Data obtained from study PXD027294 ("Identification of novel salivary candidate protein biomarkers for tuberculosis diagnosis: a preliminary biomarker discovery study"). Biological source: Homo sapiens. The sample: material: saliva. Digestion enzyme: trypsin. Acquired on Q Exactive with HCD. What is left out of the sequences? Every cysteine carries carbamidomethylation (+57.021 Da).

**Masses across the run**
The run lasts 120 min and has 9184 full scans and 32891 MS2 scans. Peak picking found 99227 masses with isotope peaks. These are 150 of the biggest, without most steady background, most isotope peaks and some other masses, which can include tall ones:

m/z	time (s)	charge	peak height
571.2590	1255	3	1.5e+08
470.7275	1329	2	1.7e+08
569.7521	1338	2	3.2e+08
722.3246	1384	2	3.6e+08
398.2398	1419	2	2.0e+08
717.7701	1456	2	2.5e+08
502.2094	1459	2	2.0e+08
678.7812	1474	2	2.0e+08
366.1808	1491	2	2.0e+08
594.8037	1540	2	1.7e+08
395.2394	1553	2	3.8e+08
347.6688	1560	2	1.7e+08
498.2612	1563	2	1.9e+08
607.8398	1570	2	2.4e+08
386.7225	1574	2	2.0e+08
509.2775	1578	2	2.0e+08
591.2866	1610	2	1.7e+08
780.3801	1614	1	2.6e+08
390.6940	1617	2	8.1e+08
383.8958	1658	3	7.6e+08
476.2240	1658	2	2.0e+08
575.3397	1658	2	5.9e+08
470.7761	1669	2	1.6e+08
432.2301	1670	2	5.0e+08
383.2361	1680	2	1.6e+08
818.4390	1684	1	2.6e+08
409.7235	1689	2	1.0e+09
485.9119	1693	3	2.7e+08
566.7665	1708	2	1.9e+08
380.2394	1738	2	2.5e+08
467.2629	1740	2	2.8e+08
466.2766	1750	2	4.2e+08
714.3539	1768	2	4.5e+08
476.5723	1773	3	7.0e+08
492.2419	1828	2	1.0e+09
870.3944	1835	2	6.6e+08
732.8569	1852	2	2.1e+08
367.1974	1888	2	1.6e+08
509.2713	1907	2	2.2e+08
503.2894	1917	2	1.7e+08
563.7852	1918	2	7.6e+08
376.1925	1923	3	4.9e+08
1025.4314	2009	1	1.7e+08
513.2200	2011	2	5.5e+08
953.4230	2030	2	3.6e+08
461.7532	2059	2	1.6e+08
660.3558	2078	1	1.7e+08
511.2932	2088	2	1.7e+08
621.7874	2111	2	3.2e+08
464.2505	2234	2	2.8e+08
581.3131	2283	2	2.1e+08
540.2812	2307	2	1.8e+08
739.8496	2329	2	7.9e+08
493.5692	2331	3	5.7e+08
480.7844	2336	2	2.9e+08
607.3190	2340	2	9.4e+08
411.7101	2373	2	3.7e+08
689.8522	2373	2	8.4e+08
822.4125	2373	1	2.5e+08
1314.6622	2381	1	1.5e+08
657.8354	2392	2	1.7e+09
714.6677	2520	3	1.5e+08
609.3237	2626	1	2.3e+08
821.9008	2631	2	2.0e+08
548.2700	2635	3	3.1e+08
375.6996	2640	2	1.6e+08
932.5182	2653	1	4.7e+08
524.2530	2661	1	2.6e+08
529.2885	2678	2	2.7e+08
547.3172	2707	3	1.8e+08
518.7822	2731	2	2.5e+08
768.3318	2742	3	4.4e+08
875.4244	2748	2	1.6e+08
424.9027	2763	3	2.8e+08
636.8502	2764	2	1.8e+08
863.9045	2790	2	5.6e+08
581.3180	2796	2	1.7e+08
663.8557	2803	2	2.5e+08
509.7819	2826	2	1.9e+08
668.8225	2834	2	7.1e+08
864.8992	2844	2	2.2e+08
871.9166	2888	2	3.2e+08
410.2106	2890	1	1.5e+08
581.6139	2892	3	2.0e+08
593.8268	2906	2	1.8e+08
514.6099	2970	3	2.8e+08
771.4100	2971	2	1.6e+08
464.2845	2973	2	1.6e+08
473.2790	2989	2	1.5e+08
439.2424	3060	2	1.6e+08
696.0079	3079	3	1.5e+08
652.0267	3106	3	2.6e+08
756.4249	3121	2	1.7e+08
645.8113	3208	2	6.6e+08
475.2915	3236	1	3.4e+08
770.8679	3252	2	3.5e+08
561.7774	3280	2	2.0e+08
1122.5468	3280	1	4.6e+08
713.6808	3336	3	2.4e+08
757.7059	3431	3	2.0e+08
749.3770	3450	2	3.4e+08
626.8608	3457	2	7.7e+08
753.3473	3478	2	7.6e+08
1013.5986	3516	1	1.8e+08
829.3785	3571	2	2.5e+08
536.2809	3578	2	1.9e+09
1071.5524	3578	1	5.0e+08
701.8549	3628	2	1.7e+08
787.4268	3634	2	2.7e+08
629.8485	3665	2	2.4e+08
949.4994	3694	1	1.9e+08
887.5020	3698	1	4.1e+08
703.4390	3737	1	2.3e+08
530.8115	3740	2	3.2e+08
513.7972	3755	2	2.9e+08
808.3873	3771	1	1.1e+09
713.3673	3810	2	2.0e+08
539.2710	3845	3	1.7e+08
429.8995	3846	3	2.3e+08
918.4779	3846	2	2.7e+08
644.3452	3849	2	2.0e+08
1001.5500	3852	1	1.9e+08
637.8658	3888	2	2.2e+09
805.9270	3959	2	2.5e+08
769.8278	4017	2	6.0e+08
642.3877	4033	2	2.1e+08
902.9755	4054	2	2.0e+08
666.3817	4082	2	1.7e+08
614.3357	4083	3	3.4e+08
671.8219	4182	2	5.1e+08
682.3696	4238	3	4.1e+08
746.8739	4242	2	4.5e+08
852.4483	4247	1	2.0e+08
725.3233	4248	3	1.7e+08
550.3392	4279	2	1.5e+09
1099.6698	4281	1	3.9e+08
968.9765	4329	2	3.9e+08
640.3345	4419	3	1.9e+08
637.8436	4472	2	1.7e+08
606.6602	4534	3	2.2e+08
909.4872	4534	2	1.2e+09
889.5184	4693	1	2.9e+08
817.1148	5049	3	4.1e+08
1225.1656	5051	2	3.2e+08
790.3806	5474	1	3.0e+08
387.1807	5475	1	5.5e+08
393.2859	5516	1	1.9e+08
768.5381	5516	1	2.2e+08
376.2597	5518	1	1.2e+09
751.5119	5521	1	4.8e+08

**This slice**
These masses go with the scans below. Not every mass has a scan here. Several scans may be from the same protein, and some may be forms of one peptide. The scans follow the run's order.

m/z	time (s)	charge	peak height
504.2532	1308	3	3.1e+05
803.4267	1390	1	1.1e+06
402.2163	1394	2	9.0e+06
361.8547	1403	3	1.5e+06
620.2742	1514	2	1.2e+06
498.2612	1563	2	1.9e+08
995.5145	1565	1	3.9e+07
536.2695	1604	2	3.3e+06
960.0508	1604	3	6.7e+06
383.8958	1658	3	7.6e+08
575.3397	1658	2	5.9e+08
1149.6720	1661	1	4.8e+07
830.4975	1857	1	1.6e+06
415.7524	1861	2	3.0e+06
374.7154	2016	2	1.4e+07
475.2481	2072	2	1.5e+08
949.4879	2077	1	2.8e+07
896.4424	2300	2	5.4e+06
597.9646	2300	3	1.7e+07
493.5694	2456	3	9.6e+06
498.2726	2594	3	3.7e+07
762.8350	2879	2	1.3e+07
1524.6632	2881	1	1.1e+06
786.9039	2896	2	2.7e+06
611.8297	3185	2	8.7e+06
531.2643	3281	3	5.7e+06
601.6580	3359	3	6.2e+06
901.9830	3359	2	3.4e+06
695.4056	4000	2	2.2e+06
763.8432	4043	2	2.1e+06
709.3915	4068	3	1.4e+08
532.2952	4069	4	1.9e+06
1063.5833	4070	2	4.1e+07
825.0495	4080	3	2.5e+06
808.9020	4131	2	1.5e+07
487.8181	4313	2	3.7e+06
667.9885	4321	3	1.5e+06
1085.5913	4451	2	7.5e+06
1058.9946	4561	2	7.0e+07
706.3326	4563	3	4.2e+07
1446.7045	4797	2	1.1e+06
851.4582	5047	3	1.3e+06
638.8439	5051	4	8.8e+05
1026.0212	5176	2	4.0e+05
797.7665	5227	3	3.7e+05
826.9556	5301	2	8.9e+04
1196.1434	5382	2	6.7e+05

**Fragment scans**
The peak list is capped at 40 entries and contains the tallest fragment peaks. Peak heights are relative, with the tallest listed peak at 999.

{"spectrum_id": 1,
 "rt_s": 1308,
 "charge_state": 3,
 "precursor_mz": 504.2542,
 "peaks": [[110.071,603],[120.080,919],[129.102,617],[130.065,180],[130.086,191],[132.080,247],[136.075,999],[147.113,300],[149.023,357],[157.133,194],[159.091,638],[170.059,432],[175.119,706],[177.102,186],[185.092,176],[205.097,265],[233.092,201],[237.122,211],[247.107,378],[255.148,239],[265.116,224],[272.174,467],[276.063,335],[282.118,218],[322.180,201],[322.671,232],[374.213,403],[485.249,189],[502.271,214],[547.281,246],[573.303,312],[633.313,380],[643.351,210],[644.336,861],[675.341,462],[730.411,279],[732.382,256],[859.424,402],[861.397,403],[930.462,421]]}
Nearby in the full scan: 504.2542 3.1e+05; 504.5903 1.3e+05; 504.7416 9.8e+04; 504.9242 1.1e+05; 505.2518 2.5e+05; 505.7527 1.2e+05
Hits:
#1 WLSGHAGTQAQGAAR [0.99]
Peak annotations:
ion	m/z
imm H	110.07
imm W	159.09
y1	175.12
a2	272.17
internal SGH	282.12
y4	374.21
y5-NH3	485.25
y5	502.27
y6	573.30
b13 2+	633.31
y9	859.42
y10	930.46

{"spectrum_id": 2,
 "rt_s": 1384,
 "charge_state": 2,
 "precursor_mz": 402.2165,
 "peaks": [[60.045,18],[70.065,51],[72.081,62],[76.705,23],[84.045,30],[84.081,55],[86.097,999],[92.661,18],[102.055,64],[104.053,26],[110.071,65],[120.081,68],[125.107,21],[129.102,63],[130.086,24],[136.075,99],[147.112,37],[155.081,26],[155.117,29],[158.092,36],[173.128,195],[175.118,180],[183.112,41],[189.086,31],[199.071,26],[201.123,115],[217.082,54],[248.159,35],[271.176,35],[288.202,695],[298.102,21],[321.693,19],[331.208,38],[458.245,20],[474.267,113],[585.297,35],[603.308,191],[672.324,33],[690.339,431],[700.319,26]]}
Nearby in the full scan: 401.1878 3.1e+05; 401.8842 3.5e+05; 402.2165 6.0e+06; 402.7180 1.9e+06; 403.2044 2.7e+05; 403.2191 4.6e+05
Hits:
#1 LSEADIR [0.99]
Peak annotations:
ion	m/z
imm S	60.05
imm E-H2O	84.05
imm L/I	86.10
imm E	102.06
y1-NH3	158.09
a2	173.13
y1	175.12
b2-H2O	183.11
internal SE-CO	189.09
internal SE-H2O	199.07
b2	201.12
internal SE	217.08
y2-NH3	271.18
y2	288.20
y4	474.27
y5-H2O	585.30
y5	603.31
y6-H2O	672.32
y6	690.34

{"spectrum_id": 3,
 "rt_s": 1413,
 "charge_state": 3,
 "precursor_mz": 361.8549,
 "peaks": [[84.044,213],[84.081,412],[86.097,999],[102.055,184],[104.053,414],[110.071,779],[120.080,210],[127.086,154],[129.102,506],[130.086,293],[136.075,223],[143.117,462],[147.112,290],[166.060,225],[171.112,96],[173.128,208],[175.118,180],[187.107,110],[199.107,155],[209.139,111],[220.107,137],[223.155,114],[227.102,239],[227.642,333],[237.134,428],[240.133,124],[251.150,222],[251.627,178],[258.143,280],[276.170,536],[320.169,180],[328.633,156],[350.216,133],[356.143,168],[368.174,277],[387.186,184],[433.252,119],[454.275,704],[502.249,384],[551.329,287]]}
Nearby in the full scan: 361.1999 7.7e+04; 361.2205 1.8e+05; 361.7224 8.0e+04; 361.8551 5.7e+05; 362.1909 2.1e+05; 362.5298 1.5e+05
Hits:
#1 MVHLTPEEK [0.90]
Peak annotations:
ion	m/z
imm E-H2O	84.04
imm K-NH3	84.08
imm L/I	86.10
imm E	102.06
imm M	104.05
imm H	110.07
y1-H2O	129.10
y1-NH3	130.09
y1	147.11
y4 2+	251.63
y2-H2O	258.14
internal VHL	350.22
internal PEE	356.14
b3	368.17
y3-H2O	387.19
y4	502.25

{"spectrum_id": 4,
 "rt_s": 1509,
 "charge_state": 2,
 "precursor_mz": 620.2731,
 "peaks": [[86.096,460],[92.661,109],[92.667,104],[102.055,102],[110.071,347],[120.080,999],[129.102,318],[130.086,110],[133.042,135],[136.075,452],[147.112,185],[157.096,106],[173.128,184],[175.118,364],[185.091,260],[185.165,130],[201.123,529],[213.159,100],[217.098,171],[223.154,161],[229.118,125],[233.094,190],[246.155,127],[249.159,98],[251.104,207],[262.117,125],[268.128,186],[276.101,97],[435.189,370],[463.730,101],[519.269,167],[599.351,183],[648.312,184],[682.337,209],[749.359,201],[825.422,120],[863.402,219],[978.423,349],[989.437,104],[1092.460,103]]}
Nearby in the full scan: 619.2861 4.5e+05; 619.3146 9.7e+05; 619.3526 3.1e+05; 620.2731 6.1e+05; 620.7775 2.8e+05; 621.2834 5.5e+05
Hits:
#1 FNDNTECLAR [0.99]
Peak annotations:
ion	m/z
imm L/I	86.10
imm E	102.06
imm F	120.08
imm C(cam)	133.04
y1	175.12
y2	246.16
b2	262.12
y4	519.27
y5	648.31
y6	749.36
y7	863.40
y8	978.42

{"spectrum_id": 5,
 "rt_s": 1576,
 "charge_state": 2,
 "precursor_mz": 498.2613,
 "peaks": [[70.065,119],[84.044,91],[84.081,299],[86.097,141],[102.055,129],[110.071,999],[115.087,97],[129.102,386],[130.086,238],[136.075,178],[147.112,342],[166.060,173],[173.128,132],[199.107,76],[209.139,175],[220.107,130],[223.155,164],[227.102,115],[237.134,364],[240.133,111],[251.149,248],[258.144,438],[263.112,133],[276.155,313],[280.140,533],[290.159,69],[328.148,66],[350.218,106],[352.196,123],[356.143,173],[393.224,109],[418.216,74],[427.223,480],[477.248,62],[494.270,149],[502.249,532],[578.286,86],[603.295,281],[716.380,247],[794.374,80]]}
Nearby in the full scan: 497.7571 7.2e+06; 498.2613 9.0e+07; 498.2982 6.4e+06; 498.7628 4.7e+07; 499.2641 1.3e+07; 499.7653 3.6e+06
Relative to scan 3, the neutral mass is about 88.03 Da lighter. The peaks in common include scan 3's y1 and y4. Shifted by that mass: scan 3's b3 to 280.14 (b2 here).
Hits:
#1 [Carbamyl]-VHLTPEEK [0.90]
Peak annotations:
ion	m/z
imm P	70.07
imm E-H2O	84.04
imm K-NH3	84.08
imm L/I	86.10
imm E	102.06
imm H	110.07
a1	115.09
y1-H2O	129.10
y1-NH3	130.09
y1	147.11
internal TP	199.11
internal HL-CO	223.16
internal PE	227.10
internal HL	251.15
y2-H2O	258.14
y2	276.16
b2	280.14
internal TPE	328.15
internal HLT	352.20
internal PEE	356.14
b3	393.22
y7-H2O 2+	418.22
y7 2+	427.22
b4	494.27
y4	502.25
y5	603.30
y6	716.38

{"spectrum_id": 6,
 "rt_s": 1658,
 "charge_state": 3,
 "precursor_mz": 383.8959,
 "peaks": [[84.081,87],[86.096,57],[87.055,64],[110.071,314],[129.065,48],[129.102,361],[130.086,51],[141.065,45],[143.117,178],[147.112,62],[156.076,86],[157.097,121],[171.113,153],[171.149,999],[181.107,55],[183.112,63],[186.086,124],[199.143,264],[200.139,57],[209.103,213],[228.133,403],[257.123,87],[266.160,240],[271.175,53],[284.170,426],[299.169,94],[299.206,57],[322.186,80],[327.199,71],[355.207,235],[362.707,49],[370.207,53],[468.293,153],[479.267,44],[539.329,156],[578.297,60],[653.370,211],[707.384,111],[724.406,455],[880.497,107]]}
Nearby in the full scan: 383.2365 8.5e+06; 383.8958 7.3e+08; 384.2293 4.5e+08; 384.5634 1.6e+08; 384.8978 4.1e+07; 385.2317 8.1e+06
Hits:
#1 VVAGVANALAHK [0.99]
Peak annotations:
ion	m/z
imm K-NH3	84.08
imm L/I	86.10
imm N	87.06
imm H	110.07
internal AG	129.07
y1-H2O	129.10
y1-NH3	130.09
internal VA-CO	143.12
y1	147.11
internal GV	157.10
internal VA	171.11
a2	171.15
internal AH-CO	181.11
internal AN	186.09
b2	199.14
internal AH	209.10
internal VAG	228.13
internal ANA	257.12
y2-H2O	266.16
y2	284.17
internal NAL	299.17
a4	299.21
internal LAH	322.19
b4	327.20
y3	355.21
y7 2+	362.71
internal ANAL	370.21
y4	468.29
y5	539.33
y6	653.37
y7-NH3	707.38
y7	724.41
y9	880.50

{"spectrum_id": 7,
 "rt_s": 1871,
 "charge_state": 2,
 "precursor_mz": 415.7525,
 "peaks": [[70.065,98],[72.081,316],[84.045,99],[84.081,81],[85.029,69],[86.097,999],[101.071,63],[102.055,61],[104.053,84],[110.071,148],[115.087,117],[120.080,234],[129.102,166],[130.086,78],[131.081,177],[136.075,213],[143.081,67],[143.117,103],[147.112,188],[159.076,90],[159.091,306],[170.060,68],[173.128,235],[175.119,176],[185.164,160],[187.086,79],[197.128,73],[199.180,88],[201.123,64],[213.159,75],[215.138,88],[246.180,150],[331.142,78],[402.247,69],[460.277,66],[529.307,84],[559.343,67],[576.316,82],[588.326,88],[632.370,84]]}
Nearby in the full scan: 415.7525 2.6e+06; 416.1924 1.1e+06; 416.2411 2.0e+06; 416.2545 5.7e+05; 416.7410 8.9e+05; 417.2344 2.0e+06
Hits:
#1 SALVVDVK [0.85]
#2 another sequence or form [0.15]
Peak annotations:
ion	m/z
imm V	72.08
imm K-NH3	84.08
imm L/I	86.10
y1-H2O	129.10
y1-NH3	130.09
a2	131.08
y1	147.11
b2	159.08
y2	246.18
y4	460.28
y5	559.34

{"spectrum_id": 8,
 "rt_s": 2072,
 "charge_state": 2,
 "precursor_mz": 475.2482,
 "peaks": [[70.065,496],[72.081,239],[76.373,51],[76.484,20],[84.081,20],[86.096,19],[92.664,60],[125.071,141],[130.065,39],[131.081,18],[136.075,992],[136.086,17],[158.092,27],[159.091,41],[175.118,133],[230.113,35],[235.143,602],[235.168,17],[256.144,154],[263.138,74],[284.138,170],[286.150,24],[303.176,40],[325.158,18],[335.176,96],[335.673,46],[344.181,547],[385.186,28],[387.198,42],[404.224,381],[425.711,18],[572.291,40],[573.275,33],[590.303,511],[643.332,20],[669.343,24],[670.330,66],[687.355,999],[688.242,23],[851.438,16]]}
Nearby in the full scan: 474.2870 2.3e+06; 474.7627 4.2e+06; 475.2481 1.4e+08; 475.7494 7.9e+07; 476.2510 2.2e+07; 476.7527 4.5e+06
Hits:
#1 VYPWTQR [0.99]
Peak annotations:
ion	m/z
imm P	70.07
imm V	72.08
imm Y	136.08
y1-NH3	158.09
imm W	159.09
y1	175.12
internal TQ	230.11
a2	235.14
internal PW-CO	256.14
b2	263.14
internal PW	284.14
y2-NH3	286.15
y2	303.18
y5-H2O 2+	335.18
y5 2+	344.18
internal PWT	385.19
y3-NH3	387.20
y3	404.22
y6 2+	425.71
y4-H2O	572.29
y4-NH3	573.28
y4	590.30
y5-H2O	669.34
y5-NH3	670.33
y5	687.36

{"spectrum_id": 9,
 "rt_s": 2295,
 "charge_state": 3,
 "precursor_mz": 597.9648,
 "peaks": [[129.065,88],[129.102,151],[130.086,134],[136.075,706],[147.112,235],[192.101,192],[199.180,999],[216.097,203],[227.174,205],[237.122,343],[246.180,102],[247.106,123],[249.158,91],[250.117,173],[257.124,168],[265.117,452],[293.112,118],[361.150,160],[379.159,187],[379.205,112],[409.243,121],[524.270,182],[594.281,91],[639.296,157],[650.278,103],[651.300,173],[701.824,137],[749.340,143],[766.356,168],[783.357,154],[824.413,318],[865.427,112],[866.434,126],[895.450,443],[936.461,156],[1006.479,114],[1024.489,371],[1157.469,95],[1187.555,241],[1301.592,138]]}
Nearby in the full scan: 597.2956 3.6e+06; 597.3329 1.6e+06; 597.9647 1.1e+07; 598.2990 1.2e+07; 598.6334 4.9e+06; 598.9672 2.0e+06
Hits:
#1 LIYTNYEAGKDDYVK [0.99]
Peak annotations:
ion	m/z
internal AG	129.07
y1-H2O	129.10
y1-NH3	130.09
imm Y	136.08
y1	147.11
a2	199.18
internal TN	216.10
b2	227.17
internal YT-CO	237.12
y2	246.18
internal YT-H2O	247.11
internal YT	265.12
internal YE	293.11
internal YTN-H2O	361.15
internal YTN	379.16
y3	409.24
y4	524.27
y10 2+	594.28
y5	639.30
y11 2+	651.30
y12 2+	701.82
y13 2+	783.36
y7	824.41
y8	895.45
y9-H2O	1006.48
y9	1024.49
y10	1187.56
y11	1301.59

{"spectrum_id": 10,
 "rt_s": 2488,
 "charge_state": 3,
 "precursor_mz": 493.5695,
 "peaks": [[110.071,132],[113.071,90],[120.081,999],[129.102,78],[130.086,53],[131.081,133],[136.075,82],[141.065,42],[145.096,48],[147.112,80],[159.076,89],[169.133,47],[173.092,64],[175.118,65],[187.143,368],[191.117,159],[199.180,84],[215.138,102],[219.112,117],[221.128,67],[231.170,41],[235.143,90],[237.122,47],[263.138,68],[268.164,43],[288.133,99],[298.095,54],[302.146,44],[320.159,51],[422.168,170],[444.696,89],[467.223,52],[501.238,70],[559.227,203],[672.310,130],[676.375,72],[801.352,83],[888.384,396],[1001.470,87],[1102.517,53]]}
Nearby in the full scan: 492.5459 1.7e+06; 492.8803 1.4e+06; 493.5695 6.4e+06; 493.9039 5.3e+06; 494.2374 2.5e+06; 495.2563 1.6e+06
Hits:
#1 GTFATLSELHCDK [0.99]
Peak annotations:
ion	m/z
imm H	110.07
imm F	120.08
y1-H2O	129.10
y1-NH3	130.09
a2	131.08
b2-H2O	141.07
internal AT-CO	145.10
y1	147.11
b2	159.08
internal AT	173.09
internal TL-CO	187.14
internal FA-CO	191.12
internal TL	215.14
internal FA	219.11
b3-H2O	288.13
internal HC	298.10
internal TFA	320.16
y3	422.17
y7 2+	444.70
internal SELH	467.22
y8 2+	501.24
y4	559.23
y5	672.31
y6	801.35
y7	888.38
y8	1001.47
y9	1102.52

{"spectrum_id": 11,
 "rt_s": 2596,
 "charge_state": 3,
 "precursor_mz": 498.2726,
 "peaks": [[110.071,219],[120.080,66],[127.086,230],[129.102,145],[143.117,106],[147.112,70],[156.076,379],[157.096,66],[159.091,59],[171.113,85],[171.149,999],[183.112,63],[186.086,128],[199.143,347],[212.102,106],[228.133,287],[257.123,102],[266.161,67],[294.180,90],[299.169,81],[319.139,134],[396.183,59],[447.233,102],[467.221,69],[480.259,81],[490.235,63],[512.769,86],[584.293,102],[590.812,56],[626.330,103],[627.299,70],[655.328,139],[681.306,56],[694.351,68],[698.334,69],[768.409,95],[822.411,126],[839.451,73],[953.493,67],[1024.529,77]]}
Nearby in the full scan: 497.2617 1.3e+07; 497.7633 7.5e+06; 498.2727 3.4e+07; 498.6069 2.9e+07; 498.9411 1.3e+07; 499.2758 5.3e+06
Hits: no reliable match

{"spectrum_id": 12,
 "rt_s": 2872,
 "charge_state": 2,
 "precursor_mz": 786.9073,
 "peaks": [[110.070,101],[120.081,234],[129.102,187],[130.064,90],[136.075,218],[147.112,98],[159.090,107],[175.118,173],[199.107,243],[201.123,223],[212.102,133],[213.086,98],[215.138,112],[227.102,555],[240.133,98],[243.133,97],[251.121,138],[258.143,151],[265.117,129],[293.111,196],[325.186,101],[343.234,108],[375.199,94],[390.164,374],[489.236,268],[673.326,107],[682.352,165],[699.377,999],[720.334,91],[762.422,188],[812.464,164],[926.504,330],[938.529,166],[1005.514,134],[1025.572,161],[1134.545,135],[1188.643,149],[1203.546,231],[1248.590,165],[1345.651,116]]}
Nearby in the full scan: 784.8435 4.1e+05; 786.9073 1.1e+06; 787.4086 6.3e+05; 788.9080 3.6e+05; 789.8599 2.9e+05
Hits:
#1 ASPEYVNLPINGNGK [0.99]
Peak annotations:
ion	m/z
y1-H2O	129.10
imm Y	136.08
y1	147.11
internal NLP	325.19
y4	375.20
internal PEY	390.16
y5	489.24
y7-NH3	682.35
y7	699.38
y8	812.46
y9	926.50
y10	1025.57
y11	1188.64

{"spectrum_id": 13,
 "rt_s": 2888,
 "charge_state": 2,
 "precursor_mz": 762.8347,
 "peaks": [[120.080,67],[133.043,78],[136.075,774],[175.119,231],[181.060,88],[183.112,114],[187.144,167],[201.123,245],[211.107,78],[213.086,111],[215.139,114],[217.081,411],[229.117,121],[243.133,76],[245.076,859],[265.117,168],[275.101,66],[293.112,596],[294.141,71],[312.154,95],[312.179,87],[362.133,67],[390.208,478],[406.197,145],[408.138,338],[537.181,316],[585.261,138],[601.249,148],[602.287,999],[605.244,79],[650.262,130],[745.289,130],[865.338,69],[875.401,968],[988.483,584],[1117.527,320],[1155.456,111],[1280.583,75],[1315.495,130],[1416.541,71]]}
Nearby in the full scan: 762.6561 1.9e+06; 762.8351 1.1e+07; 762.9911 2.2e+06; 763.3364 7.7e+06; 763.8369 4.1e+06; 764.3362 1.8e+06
Hits:
#1 DEYELLCPDNTR [0.99]
Peak annotations:
ion	m/z
imm C(cam)	133.04
imm Y	136.08
y1	175.12
internal PD	213.09
internal EL-CO	215.14
a2	217.08
internal EL	243.13
b2	245.08
internal EY-CO	265.12
internal EY-H2O	275.10
internal EY	293.11
y3	390.21
internal YEL	406.20
b3	408.14
b4	537.18
y5-NH3	585.26
y5	602.29
b5	650.26
y6-NH3	745.29
y7	875.40
y8	988.48
y9	1117.53
y10	1280.58

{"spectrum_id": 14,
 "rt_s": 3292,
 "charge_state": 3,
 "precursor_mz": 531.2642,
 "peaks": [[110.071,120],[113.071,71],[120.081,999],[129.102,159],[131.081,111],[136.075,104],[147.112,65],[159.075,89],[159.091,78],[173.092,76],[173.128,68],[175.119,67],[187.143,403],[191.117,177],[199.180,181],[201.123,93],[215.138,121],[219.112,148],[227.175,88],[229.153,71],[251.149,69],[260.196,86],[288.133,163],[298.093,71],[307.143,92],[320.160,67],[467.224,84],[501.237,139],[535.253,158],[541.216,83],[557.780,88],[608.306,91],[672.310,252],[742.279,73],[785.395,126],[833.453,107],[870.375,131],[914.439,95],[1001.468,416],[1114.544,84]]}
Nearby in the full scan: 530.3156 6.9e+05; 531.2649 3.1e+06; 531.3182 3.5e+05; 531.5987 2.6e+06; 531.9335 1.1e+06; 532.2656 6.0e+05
Against scan 10, the neutral mass is about 113.08 Da heavier. The peaks in common include scan 10's b2. Shifted by that mass: that scan's y1 to 260.20 (y2 here), y3 to 535.25 (y4 here), y4 to 672.31 (y5 here), y5 to 785.40 (y6 here), y6 to 914.44 (y7 here).
Hits:
#1 GTFATLSELHCDKL [0.99]
Peak annotations:
ion	m/z
imm H	110.07
imm F	120.08
a2	131.08
b2	159.08
internal AT	173.09
internal LS-CO	173.13
internal TL-CO	187.14
internal FA-CO	191.12
internal LS	201.12
internal TL	215.14
internal FA	219.11
internal LH	251.15
y2	260.20
b3-H2O	288.13
internal HC	298.09
internal TFA	320.16
internal SELH	467.22
y8 2+	501.24
y4	535.25
internal HCDK	541.22
y9 2+	557.78
y10 2+	608.31
y5	672.31
y6	785.40
y7	914.44
y8	1001.47
y9	1114.54

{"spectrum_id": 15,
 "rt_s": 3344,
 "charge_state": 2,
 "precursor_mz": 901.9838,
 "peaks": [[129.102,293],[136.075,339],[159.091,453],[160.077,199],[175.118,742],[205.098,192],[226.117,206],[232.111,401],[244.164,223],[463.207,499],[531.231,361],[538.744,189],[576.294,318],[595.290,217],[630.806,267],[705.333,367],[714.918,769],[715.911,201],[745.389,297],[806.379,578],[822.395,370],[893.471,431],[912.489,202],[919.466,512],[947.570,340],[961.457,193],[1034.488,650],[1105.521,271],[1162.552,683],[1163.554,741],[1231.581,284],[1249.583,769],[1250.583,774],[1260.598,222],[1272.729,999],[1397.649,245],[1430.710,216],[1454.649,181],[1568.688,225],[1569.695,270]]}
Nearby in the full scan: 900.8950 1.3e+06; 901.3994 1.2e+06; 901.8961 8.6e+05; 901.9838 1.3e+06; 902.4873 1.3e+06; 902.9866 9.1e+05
Hits:
#1 CVDRPVEGYLAVAVVR [0.99]
Peak annotations:
ion	m/z
imm Y	136.08
y1	175.12
a2	232.11
b4	531.23
b9 2+	538.74
b10 2+	595.29
b11 2+	630.81
y13 2+	714.92
precursor-NH3 2+	893.47
y9	947.57
b11	1260.60
y12	1272.73
b13	1430.71

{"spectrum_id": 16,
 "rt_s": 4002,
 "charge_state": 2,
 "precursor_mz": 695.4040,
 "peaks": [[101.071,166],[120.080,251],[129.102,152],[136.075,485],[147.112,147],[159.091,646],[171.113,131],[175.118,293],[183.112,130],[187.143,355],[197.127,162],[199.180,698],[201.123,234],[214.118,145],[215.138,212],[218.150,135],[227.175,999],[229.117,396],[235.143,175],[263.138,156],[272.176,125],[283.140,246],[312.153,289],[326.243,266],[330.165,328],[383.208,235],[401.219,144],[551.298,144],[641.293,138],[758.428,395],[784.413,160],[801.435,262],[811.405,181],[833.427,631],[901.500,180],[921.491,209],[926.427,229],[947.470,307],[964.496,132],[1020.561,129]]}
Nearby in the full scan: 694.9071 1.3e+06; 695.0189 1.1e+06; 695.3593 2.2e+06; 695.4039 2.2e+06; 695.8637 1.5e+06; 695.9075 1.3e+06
Hits:
#1 LLYVLEADAAIAK [0.90]
Peak annotations:
ion	m/z
y1-H2O	129.10
imm Y	136.08
y1	147.11
a2	199.18
y2-NH3	201.12
y2	218.15
b2	227.18
y9	901.50

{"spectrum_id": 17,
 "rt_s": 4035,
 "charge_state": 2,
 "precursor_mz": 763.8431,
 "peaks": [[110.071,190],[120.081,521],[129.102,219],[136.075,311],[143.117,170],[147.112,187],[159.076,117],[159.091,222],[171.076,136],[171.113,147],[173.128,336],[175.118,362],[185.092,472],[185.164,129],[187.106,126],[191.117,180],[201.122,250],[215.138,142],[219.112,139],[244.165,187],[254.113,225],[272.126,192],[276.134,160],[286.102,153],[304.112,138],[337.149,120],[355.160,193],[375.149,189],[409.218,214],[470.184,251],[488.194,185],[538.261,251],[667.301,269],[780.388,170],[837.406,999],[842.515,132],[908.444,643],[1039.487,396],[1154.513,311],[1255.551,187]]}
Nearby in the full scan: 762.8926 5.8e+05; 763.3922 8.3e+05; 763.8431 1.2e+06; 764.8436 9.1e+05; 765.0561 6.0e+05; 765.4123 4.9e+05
Hits:
#1 [Acetyl]-AASTDMAGLEESFR [0.99]
Peak annotations:
ion	m/z
imm F	120.08
internal GL-CO	143.12
internal AS	159.08
internal GL	171.11
y1	175.12
b2	185.09
b3-H2O	254.11
b3	272.13
internal STD-H2O	286.10
internal STD	304.11
b4-H2O	355.16
internal ASTD	375.15
y3	409.22
b5-H2O	470.18
b5	488.19
y4	538.26
y5	667.30
y6	780.39
y7	837.41
y8	908.44
y9	1039.49
y10	1154.51
y11	1255.55

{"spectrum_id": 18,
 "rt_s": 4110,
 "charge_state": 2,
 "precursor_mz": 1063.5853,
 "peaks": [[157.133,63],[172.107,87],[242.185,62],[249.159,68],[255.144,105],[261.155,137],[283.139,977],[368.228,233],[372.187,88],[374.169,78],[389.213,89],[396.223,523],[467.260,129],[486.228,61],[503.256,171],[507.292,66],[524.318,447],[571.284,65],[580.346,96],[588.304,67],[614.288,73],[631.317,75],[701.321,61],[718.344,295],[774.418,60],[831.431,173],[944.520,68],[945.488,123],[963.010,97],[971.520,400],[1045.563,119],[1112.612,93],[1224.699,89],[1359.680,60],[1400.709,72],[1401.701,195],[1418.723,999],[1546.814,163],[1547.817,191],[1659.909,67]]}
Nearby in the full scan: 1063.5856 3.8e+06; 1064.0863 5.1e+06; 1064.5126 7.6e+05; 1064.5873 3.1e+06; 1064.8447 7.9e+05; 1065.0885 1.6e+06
Hits:
#1 ALPGQLKPFETLLSQNQGGK [0.99]
Peak annotations:
ion	m/z
a2	157.13
internal LK	242.19
y3	261.16
internal PGQ	283.14
y4-NH3	372.19
internal PFE	374.17
y4	389.21
internal LPGQ	396.22
b5	467.26
y5-NH3	486.23
y5	503.26
internal PGQLK	524.32
b6	580.35
internal PFETL	588.30
y6-NH3	614.29
y6	631.32
y7-NH3	701.32
y7	718.34
y8	831.43
y9	944.52
y18-NH3 2+	963.01
y18 2+	971.52
y10	1045.56
y13-H2O	1400.71
y13-NH3	1401.70
y13	1418.72
y14	1546.81
y14 isotope	1547.82
y15	1659.91

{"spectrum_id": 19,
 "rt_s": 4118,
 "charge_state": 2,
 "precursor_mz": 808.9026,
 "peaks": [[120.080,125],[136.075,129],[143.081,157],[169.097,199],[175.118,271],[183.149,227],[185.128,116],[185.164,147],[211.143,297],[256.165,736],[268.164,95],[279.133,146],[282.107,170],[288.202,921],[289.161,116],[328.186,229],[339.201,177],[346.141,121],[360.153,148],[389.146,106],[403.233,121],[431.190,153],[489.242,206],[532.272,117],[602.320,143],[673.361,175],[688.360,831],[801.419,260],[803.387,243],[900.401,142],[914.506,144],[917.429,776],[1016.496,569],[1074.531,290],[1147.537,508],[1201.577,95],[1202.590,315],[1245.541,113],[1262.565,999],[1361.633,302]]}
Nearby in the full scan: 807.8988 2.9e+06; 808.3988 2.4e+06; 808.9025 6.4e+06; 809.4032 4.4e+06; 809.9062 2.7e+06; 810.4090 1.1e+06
Hits:
#1 AALVDMVNDGVEDLR [0.99]
Peak annotations:
ion	m/z
b2	143.08
y1	175.12
internal AL	185.13
b3	256.17
y2	288.20
internal LVD	328.19
internal VDM	346.14
y3	403.23
y4	532.27
y6	688.36
y7	803.39
y8-NH3	900.40
y8	917.43
y9	1016.50
y10	1147.54
y11-NH3	1245.54
y11	1262.57
y12	1361.63

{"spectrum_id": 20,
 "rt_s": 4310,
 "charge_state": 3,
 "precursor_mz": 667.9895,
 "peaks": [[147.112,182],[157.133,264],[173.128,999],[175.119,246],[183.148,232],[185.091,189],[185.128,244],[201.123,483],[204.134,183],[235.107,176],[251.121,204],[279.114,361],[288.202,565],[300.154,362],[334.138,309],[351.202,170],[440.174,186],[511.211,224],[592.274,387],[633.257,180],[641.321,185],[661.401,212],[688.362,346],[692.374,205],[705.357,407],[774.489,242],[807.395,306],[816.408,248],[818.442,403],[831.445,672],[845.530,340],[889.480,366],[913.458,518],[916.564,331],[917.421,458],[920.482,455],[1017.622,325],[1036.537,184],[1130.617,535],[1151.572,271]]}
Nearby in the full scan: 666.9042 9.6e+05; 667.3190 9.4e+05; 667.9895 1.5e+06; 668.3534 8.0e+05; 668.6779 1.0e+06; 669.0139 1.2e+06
Relative to scan 19, the neutral mass is about 385.16 Da heavier. The peaks in common include that scan's y1, y2, y6 and y8. Moved by the same mass: that scan's b3 to 641.32 (b6 here).
Hits:
#1 QQEAALVDMVNDGVEDLR [0.90]
Peak annotations:
ion	m/z
y1	175.12
y2	288.20
b4-NH3	440.17
b5-NH3	511.21
b6	641.32
y6	688.36
y8	917.42

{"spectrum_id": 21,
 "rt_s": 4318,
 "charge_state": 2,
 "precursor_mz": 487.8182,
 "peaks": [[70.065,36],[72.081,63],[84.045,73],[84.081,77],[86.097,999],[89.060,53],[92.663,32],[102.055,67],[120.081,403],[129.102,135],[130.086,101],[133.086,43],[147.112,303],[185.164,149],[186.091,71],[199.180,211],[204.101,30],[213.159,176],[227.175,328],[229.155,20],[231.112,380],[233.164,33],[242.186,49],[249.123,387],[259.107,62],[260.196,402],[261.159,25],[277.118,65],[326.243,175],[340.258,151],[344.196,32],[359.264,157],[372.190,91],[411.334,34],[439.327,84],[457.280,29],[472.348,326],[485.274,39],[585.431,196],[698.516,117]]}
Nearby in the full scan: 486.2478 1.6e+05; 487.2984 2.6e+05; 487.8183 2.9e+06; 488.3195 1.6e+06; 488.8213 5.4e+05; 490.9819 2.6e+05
Hits:
#1 EFLILVIK [0.99]
Peak annotations:
ion	m/z
imm V	72.08
imm E-H2O	84.05
imm K-NH3	84.08
imm L/I	86.10
a1	102.06
imm F	120.08
y1-H2O	129.10
y1-NH3	130.09
y1	147.11
internal LV-CO	185.16
internal LI-CO	199.18
internal LV	213.16
internal LI	227.18
internal FL-CO	233.16
y2-H2O	242.19
a2	249.12
b2-H2O	259.11
y2	260.20
internal FL	261.16
b2	277.12
internal ILV	326.24
internal LIL	340.26
y3	359.26
b3-H2O	372.19
internal LILV	439.33
y4	472.35
b4-H2O	485.27
y5	585.43
y6	698.52

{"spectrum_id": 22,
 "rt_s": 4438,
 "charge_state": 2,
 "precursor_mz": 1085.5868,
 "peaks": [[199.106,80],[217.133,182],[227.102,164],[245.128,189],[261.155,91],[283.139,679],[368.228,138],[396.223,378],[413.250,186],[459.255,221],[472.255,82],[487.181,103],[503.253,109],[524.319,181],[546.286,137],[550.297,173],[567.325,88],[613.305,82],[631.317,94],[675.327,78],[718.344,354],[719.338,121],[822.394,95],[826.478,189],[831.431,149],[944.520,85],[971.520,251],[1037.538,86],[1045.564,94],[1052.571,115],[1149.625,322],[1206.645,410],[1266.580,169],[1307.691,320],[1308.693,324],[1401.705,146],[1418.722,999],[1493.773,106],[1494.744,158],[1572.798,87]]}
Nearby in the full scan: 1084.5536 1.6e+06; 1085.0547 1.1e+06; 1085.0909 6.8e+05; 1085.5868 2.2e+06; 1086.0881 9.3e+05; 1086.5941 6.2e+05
Hits: unknown

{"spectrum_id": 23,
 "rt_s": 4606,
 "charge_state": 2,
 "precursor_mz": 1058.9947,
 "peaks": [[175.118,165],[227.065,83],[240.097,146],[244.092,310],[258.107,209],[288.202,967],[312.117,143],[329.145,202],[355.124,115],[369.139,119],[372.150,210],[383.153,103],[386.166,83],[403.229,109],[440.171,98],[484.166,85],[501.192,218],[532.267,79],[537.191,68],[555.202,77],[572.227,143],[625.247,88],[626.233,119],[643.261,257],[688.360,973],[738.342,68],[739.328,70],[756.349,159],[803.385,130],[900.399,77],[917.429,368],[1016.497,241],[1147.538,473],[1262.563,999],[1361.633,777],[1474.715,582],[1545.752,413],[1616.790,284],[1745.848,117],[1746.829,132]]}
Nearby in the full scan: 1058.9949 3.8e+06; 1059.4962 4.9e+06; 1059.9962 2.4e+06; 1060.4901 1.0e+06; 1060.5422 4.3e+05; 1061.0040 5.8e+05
Relative to scan 20, this peptide measures about 115.03 Da heavier. The peaks in common include that scan's y1, y2, y6 and y8. Shifted by that mass: that scan's b6 to 756.35 (b7 here).
Hits:
#1 DQQEAALVDMVNDGVEDLR [0.99]
Peak annotations:
ion	m/z
y1	175.12
b2-NH3	227.07
internal QE-H2O	240.10
b2	244.09
internal QE	258.11
y2	288.20
internal QEA	329.15
b3-NH3	355.12
b3	372.15
internal QQE	386.17
y3	403.23
b4-NH3	484.17
b4	501.19
y4	532.27
b5-NH3	555.20
b5	572.23
b6-NH3	626.23
b6	643.26
y6	688.36
b7-H2O	738.34
b7-NH3	739.33
b7	756.35
y7	803.39
y8-NH3	900.40
y8	917.43
y9	1016.50
y10	1147.54
y11	1262.56
y12	1361.63
y13	1474.72
y14	1545.75
y15	1616.79

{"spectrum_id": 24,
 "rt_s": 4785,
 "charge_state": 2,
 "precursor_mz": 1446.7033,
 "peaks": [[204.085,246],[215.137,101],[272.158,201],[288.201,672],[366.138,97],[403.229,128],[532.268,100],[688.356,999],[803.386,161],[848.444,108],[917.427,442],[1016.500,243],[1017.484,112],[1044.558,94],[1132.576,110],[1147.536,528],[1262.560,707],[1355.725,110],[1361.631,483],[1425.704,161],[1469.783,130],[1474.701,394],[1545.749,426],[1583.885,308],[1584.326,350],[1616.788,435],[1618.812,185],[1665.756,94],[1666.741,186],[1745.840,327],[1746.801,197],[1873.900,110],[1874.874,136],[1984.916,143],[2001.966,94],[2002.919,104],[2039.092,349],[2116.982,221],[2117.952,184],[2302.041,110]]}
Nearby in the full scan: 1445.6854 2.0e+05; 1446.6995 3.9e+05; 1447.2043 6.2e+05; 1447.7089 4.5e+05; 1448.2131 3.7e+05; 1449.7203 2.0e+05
Relative to scan 23, the neutral mass is about 775.42 Da heavier. Shared peaks include that scan's y8, y9, y10, y11, y12, y13, y14 and y15.
Hits:
#1 TLGLYGK[Carbamyl]DQQEAALVDMVNDGVEDLR [0.90]
Peak annotations:
ion	m/z
b2	215.14
b3	272.16
y2	288.20
y3	403.23
y4	532.27
y6	688.36
y7	803.39
y8	917.43
y9	1016.50
y10	1147.54
y11	1262.56
y12	1361.63
y13	1474.70
y14	1545.75
y15	1616.79
b16	1745.84
y17	1873.90
y18-NH3	1984.92
y18	2001.97
y19	2116.98

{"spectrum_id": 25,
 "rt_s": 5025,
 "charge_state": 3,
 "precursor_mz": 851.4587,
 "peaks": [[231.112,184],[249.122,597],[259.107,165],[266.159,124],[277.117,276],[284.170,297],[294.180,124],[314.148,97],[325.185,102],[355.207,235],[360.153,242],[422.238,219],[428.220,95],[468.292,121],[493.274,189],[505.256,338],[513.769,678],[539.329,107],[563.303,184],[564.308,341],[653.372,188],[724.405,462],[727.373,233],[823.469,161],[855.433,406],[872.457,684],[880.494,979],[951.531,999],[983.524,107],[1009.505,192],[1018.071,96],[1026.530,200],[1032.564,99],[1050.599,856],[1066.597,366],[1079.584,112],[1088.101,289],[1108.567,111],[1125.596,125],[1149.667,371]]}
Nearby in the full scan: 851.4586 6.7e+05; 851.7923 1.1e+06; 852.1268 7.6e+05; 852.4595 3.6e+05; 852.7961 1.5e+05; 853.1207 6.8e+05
Compared with scan 6, the neutral mass is about 1402.69 Da heavier. The peaks in common include that scan's y2, y3, y4, y5, y6, y7 and y9.
Hits:
#1 EFTPPVQAAYQK[Carbamyl]VVAGVANALAHK [0.80]
#2 another sequence or form [0.20]
Peak annotations:
ion	m/z
a2	249.12
b2-H2O	259.11
y2-H2O	266.16
b2	277.12
y2	284.17
internal PPV	294.18
internal PVQ	325.19
y3	355.21
b3-H2O	360.15
internal PPVQ	422.24
y4	468.29
internal PPVQA	493.27
y5	539.33
internal PPVQAA	564.31
y6	653.37
y7	724.41
y8	823.47
y9	880.49
y10	951.53
y11	1050.60
y21-NH3 2+	1079.58
y21 2+	1088.10
y12	1149.67

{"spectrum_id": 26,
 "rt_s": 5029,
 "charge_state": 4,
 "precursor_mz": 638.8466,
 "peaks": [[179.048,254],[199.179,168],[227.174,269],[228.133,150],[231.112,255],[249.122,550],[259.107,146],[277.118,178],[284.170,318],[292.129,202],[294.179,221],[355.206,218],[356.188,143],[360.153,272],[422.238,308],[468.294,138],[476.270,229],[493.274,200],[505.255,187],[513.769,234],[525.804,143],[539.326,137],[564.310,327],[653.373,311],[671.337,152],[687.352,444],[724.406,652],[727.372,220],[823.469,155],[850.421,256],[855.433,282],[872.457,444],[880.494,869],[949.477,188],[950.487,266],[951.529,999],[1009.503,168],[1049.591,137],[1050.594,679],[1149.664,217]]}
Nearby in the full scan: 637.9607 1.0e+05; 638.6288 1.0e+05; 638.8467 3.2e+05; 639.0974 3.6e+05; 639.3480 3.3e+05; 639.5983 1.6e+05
Against scan 6, the neutral mass is about 1402.69 Da heavier. Recurring here: scan 6's y2, y3, y4, y5, y6, y7 and y9.
Hits:
#1 EFTPPVQAAYQK[Carbamyl]VVAGVANALAHK [0.85]
#2 another sequence or form [0.15]
Peak annotations:
ion	m/z
internal VQ	228.13
a2	249.12
b2-H2O	259.11
b2	277.12
y2	284.17
internal YQ	292.13
internal PPV	294.18
y3	355.21
internal VANA	356.19
b3-H2O	360.15
internal PPVQ	422.24
y4	468.29
y10 2+	476.27
internal PPVQA	493.27
y11 2+	525.80
y5	539.33
internal PPVQAA	564.31
y6	653.37
b6	671.34
y7	724.41
y8	823.47
y9	880.49
b18 2+	950.49
y10	951.53
y11	1050.59
y12	1149.66

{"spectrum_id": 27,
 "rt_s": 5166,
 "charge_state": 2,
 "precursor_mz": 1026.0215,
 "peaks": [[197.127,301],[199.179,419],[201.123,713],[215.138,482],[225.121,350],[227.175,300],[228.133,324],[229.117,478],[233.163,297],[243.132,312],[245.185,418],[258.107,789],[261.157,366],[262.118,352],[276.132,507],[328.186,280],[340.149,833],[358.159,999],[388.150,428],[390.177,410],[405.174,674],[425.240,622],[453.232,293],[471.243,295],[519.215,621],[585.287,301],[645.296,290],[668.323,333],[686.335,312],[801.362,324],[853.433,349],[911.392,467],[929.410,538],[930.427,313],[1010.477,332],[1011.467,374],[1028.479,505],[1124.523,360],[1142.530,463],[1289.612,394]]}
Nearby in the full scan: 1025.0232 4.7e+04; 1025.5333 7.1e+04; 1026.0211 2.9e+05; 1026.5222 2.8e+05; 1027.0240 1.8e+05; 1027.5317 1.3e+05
Hits:
#1 ELDINTDGAVNFQEFLIL [0.99]
Peak annotations:
ion	m/z
internal LD-CO	201.12
a2	215.14
b2-H2O	225.12
y2-H2O	227.18
internal IN	228.13
internal LD	229.12
internal FL-CO	233.16
b2	243.13
y2	245.19
internal QE	258.11
internal FL	261.16
internal NF	262.12
internal FQ	276.13
b3-H2O	340.15
b3	358.16
internal NFQ	390.18
internal FQE	405.17
b4-H2O	453.23
b4	471.24
internal NFQE	519.22
b5	585.29
b6-H2O	668.32
b6	686.34
b7	801.36
b9	929.41
b10-H2O	1010.48
b10-NH3	1011.47
b10	1028.48
b11-H2O	1124.52
b11	1142.53
b12	1289.61

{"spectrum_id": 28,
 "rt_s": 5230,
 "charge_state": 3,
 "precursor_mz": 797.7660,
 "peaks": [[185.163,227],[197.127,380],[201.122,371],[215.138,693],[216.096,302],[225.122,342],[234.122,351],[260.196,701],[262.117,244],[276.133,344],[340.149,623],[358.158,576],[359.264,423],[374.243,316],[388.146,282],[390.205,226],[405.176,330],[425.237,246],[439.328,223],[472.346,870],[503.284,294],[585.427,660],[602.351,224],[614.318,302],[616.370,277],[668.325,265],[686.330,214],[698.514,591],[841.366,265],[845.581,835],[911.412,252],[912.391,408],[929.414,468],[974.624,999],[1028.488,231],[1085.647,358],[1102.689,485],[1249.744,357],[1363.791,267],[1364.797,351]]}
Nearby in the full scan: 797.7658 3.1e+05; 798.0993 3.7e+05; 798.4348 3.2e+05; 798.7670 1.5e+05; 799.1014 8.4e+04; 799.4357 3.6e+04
Relative to scan 27, the neutral mass is about 340.25 Da heavier. The peaks in common include scan 27's b3, b6, b9 and b10. Moved by the same mass: that scan's y2 to 585.43 (y5 here).
Hits:
#1 ELDINTDGAVNFQEFLILVIK [0.99]
Peak annotations:
ion	m/z
a2	215.14
internal NT	216.10
b2-H2O	225.12
internal NF-CO	234.12
y2	260.20
internal NF	262.12
internal FQ	276.13
b3-H2O	340.15
b3	358.16
y3	359.26
internal FLI	374.24
internal NTDG	388.15
internal FQE	405.18
internal LILV	439.33
y4	472.35
internal EFLI	503.28
y5	585.43
y10-H2O 2+	616.37
b6-H2O	668.33
b6	686.33
y6	698.51
y7	845.58
b9-H2O	911.41
b9-NH3	912.39
b9	929.41
y8	974.62
b10	1028.49
y9-NH3	1085.65
y9	1102.69
y10	1249.74
y11	1363.79
y11 isotope	1364.80

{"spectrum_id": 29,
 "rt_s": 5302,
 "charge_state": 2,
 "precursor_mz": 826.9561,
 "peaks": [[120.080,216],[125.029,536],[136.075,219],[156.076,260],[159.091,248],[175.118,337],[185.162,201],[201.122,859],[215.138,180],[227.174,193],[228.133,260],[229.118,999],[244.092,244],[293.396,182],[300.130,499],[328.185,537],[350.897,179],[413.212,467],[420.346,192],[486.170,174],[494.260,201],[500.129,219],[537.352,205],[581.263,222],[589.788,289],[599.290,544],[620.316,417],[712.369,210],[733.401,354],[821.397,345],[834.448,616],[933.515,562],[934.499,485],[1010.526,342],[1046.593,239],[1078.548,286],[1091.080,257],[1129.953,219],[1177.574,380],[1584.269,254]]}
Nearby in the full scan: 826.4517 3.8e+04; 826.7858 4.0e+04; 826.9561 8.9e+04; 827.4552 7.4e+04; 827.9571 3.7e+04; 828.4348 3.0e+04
Hits:
#1 DLVTTLGGALLWLSGH [0.99]
Peak annotations:
ion	m/z
y1	156.08
imm W	159.09
a2	201.12
internal LGG	228.13
b2	229.12
y3	300.13
b3	328.19
y4	413.21
y5	599.29
y6	712.37
y10	1010.53

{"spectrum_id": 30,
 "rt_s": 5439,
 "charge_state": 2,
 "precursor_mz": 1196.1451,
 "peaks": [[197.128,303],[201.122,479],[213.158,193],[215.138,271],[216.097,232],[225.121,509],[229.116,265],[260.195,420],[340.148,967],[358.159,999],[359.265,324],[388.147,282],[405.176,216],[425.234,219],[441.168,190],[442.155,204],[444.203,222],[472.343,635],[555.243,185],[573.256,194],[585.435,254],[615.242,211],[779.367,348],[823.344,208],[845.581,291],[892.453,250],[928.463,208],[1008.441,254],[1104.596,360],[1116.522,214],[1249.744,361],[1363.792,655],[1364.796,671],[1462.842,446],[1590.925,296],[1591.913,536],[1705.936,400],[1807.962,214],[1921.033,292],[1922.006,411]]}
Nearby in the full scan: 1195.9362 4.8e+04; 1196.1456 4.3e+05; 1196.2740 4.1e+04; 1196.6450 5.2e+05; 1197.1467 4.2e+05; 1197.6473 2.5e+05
The same neutral mass as scan 28, in a different charge state, but 3 min later. Recurring here: that scan's b3, y2, y3, y4, y5, y7, y10 and y11.
Hits:
#1 ELDINTDGAVNFQEFLILVIK [0.99]
Peak annotations:
ion	m/z
internal LD-CO	201.12
internal LV	213.16
a2	215.14
internal NT	216.10
b2-H2O	225.12
internal LD	229.12
y2	260.20
b3-H2O	340.15
b3	358.16
y3	359.27
internal NTDG	388.15
internal FQE	405.18
internal DINT	444.20
y4	472.34
y5	585.44
y7	845.58
y10	1249.74
y11	1363.79
y11 isotope	1364.80
y12	1462.84
y14	1590.93
y15	1705.94
y17	1921.03

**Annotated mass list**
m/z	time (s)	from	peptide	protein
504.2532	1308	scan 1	WLSGHAGTQAQGAAR	TYMP
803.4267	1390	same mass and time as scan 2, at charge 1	LSEADIR	TYMP (or a close relative)
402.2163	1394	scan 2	LSEADIR	TYMP (or a close relative)
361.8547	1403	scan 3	MVHLTPEEK	HBB (or a close relative)
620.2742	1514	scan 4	FNDNTECLAR	LTF
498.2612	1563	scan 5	[Carbamyl]-VHLTPEEK	HBB (or a close relative)
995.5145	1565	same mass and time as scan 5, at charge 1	[Carbamyl]-VHLTPEEK	HBB (or a close relative)
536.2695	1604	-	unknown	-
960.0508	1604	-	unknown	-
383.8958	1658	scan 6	VVAGVANALAHK	HBB (or a close relative)
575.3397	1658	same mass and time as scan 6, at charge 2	VVAGVANALAHK	HBB (or a close relative)
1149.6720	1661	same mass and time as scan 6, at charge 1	VVAGVANALAHK	HBB (or a close relative)
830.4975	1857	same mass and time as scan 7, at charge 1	SALVVDVK	TYMP
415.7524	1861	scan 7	SALVVDVK	TYMP
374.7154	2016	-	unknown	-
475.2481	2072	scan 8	VYPWTQR	HBB (or a close relative)
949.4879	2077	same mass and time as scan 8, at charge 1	VYPWTQR	HBB (or a close relative)
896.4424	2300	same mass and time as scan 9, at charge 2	LIYTNYEAGKDDYVK	GSTP1
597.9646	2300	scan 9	LIYTNYEAGKDDYVK	GSTP1
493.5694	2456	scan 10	GTFATLSELHCDK	HBB (or a close relative)
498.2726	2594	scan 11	unknown	-
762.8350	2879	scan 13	DEYELLCPDNTR	LTF
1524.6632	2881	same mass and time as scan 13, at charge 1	DEYELLCPDNTR	LTF
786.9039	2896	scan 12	ASPEYVNLPINGNGK	GSTP1
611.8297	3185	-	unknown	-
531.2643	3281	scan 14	GTFATLSELHCDKL	HBB (or a close relative)
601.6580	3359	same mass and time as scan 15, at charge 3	CVDRPVEGYLAVAVVR	LTF
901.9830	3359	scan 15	CVDRPVEGYLAVAVVR	LTF
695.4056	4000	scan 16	LLYVLEADAAIAK	PPL
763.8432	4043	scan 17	[Acetyl]-AASTDMAGLEESFR	TPPP3
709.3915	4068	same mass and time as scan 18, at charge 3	ALPGQLKPFETLLSQNQGGK	GSTP1
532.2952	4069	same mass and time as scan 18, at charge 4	ALPGQLKPFETLLSQNQGGK	GSTP1
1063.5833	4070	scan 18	ALPGQLKPFETLLSQNQGGK	GSTP1
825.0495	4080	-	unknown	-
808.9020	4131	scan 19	AALVDMVNDGVEDLR	GSTP1
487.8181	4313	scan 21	EFLILVIK	S100A8
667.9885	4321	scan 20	QQEAALVDMVNDGVEDLR	GSTP1
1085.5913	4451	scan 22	unknown	-
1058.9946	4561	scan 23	DQQEAALVDMVNDGVEDLR	GSTP1
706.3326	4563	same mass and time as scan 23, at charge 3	DQQEAALVDMVNDGVEDLR	GSTP1
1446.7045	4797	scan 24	TLGLYGK[Carbamyl]DQQEAALVDMVNDGVEDLR	GSTP1
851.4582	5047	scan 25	EFTPPVQAAYQK[Carbamyl]VVAGVANALAHK (uncertain)	HBB (or a close relative), if the peptide is right
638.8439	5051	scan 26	EFTPPVQAAYQK[Carbamyl]VVAGVANALAHK	HBB (or a close relative)
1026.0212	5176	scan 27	ELDINTDGAVNFQEFLIL	S100A8
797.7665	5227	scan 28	ELDINTDGAVNFQEFLILVIK	S100A8
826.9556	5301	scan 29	DLVTTLGGALLWLSGH	TYMP
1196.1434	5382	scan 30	ELDINTDGAVNFQEFLILVIK	S100A8

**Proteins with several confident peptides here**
- Scans 1, 2, 7 and 29: 4 peptides of Thymidine phosphorylase (TYMP, P19971). These scans cover residues 49-55, 228-235 and 304-329 of its 482 residues. 1 of the peptides could also come from a close relative.
- Scans 3, 5, 6, 8, 10, 14 and 26: 7 peptides of Hemoglobin subunit beta (HBB, P68871). These scans cover residues 1-9, 35-41, 84-97 and 122-145 of its 147 residues. 4 of the peptides could also come from a close relative. Scan 25 may belong here too.
- Scans 4, 13 and 15: 3 peptides of Lactotransferrin (LTF, P02788). These scans cover residues 244-255, 446-461 and 662-671 of its 710 residues.
- Scans 9, 12, 18, 19, 20, 23 and 24: 7 peptides of Glutathione S-transferase P (GSTP1, P09211). These scans cover residues 76-101, 107-141 and 195-209 of its 210 residues.
- Scans 21, 27, 28 and 30: 3 peptides of Protein S100-A8 (S100A8, P05109). These scans cover residues 57-77 of its 93 residues.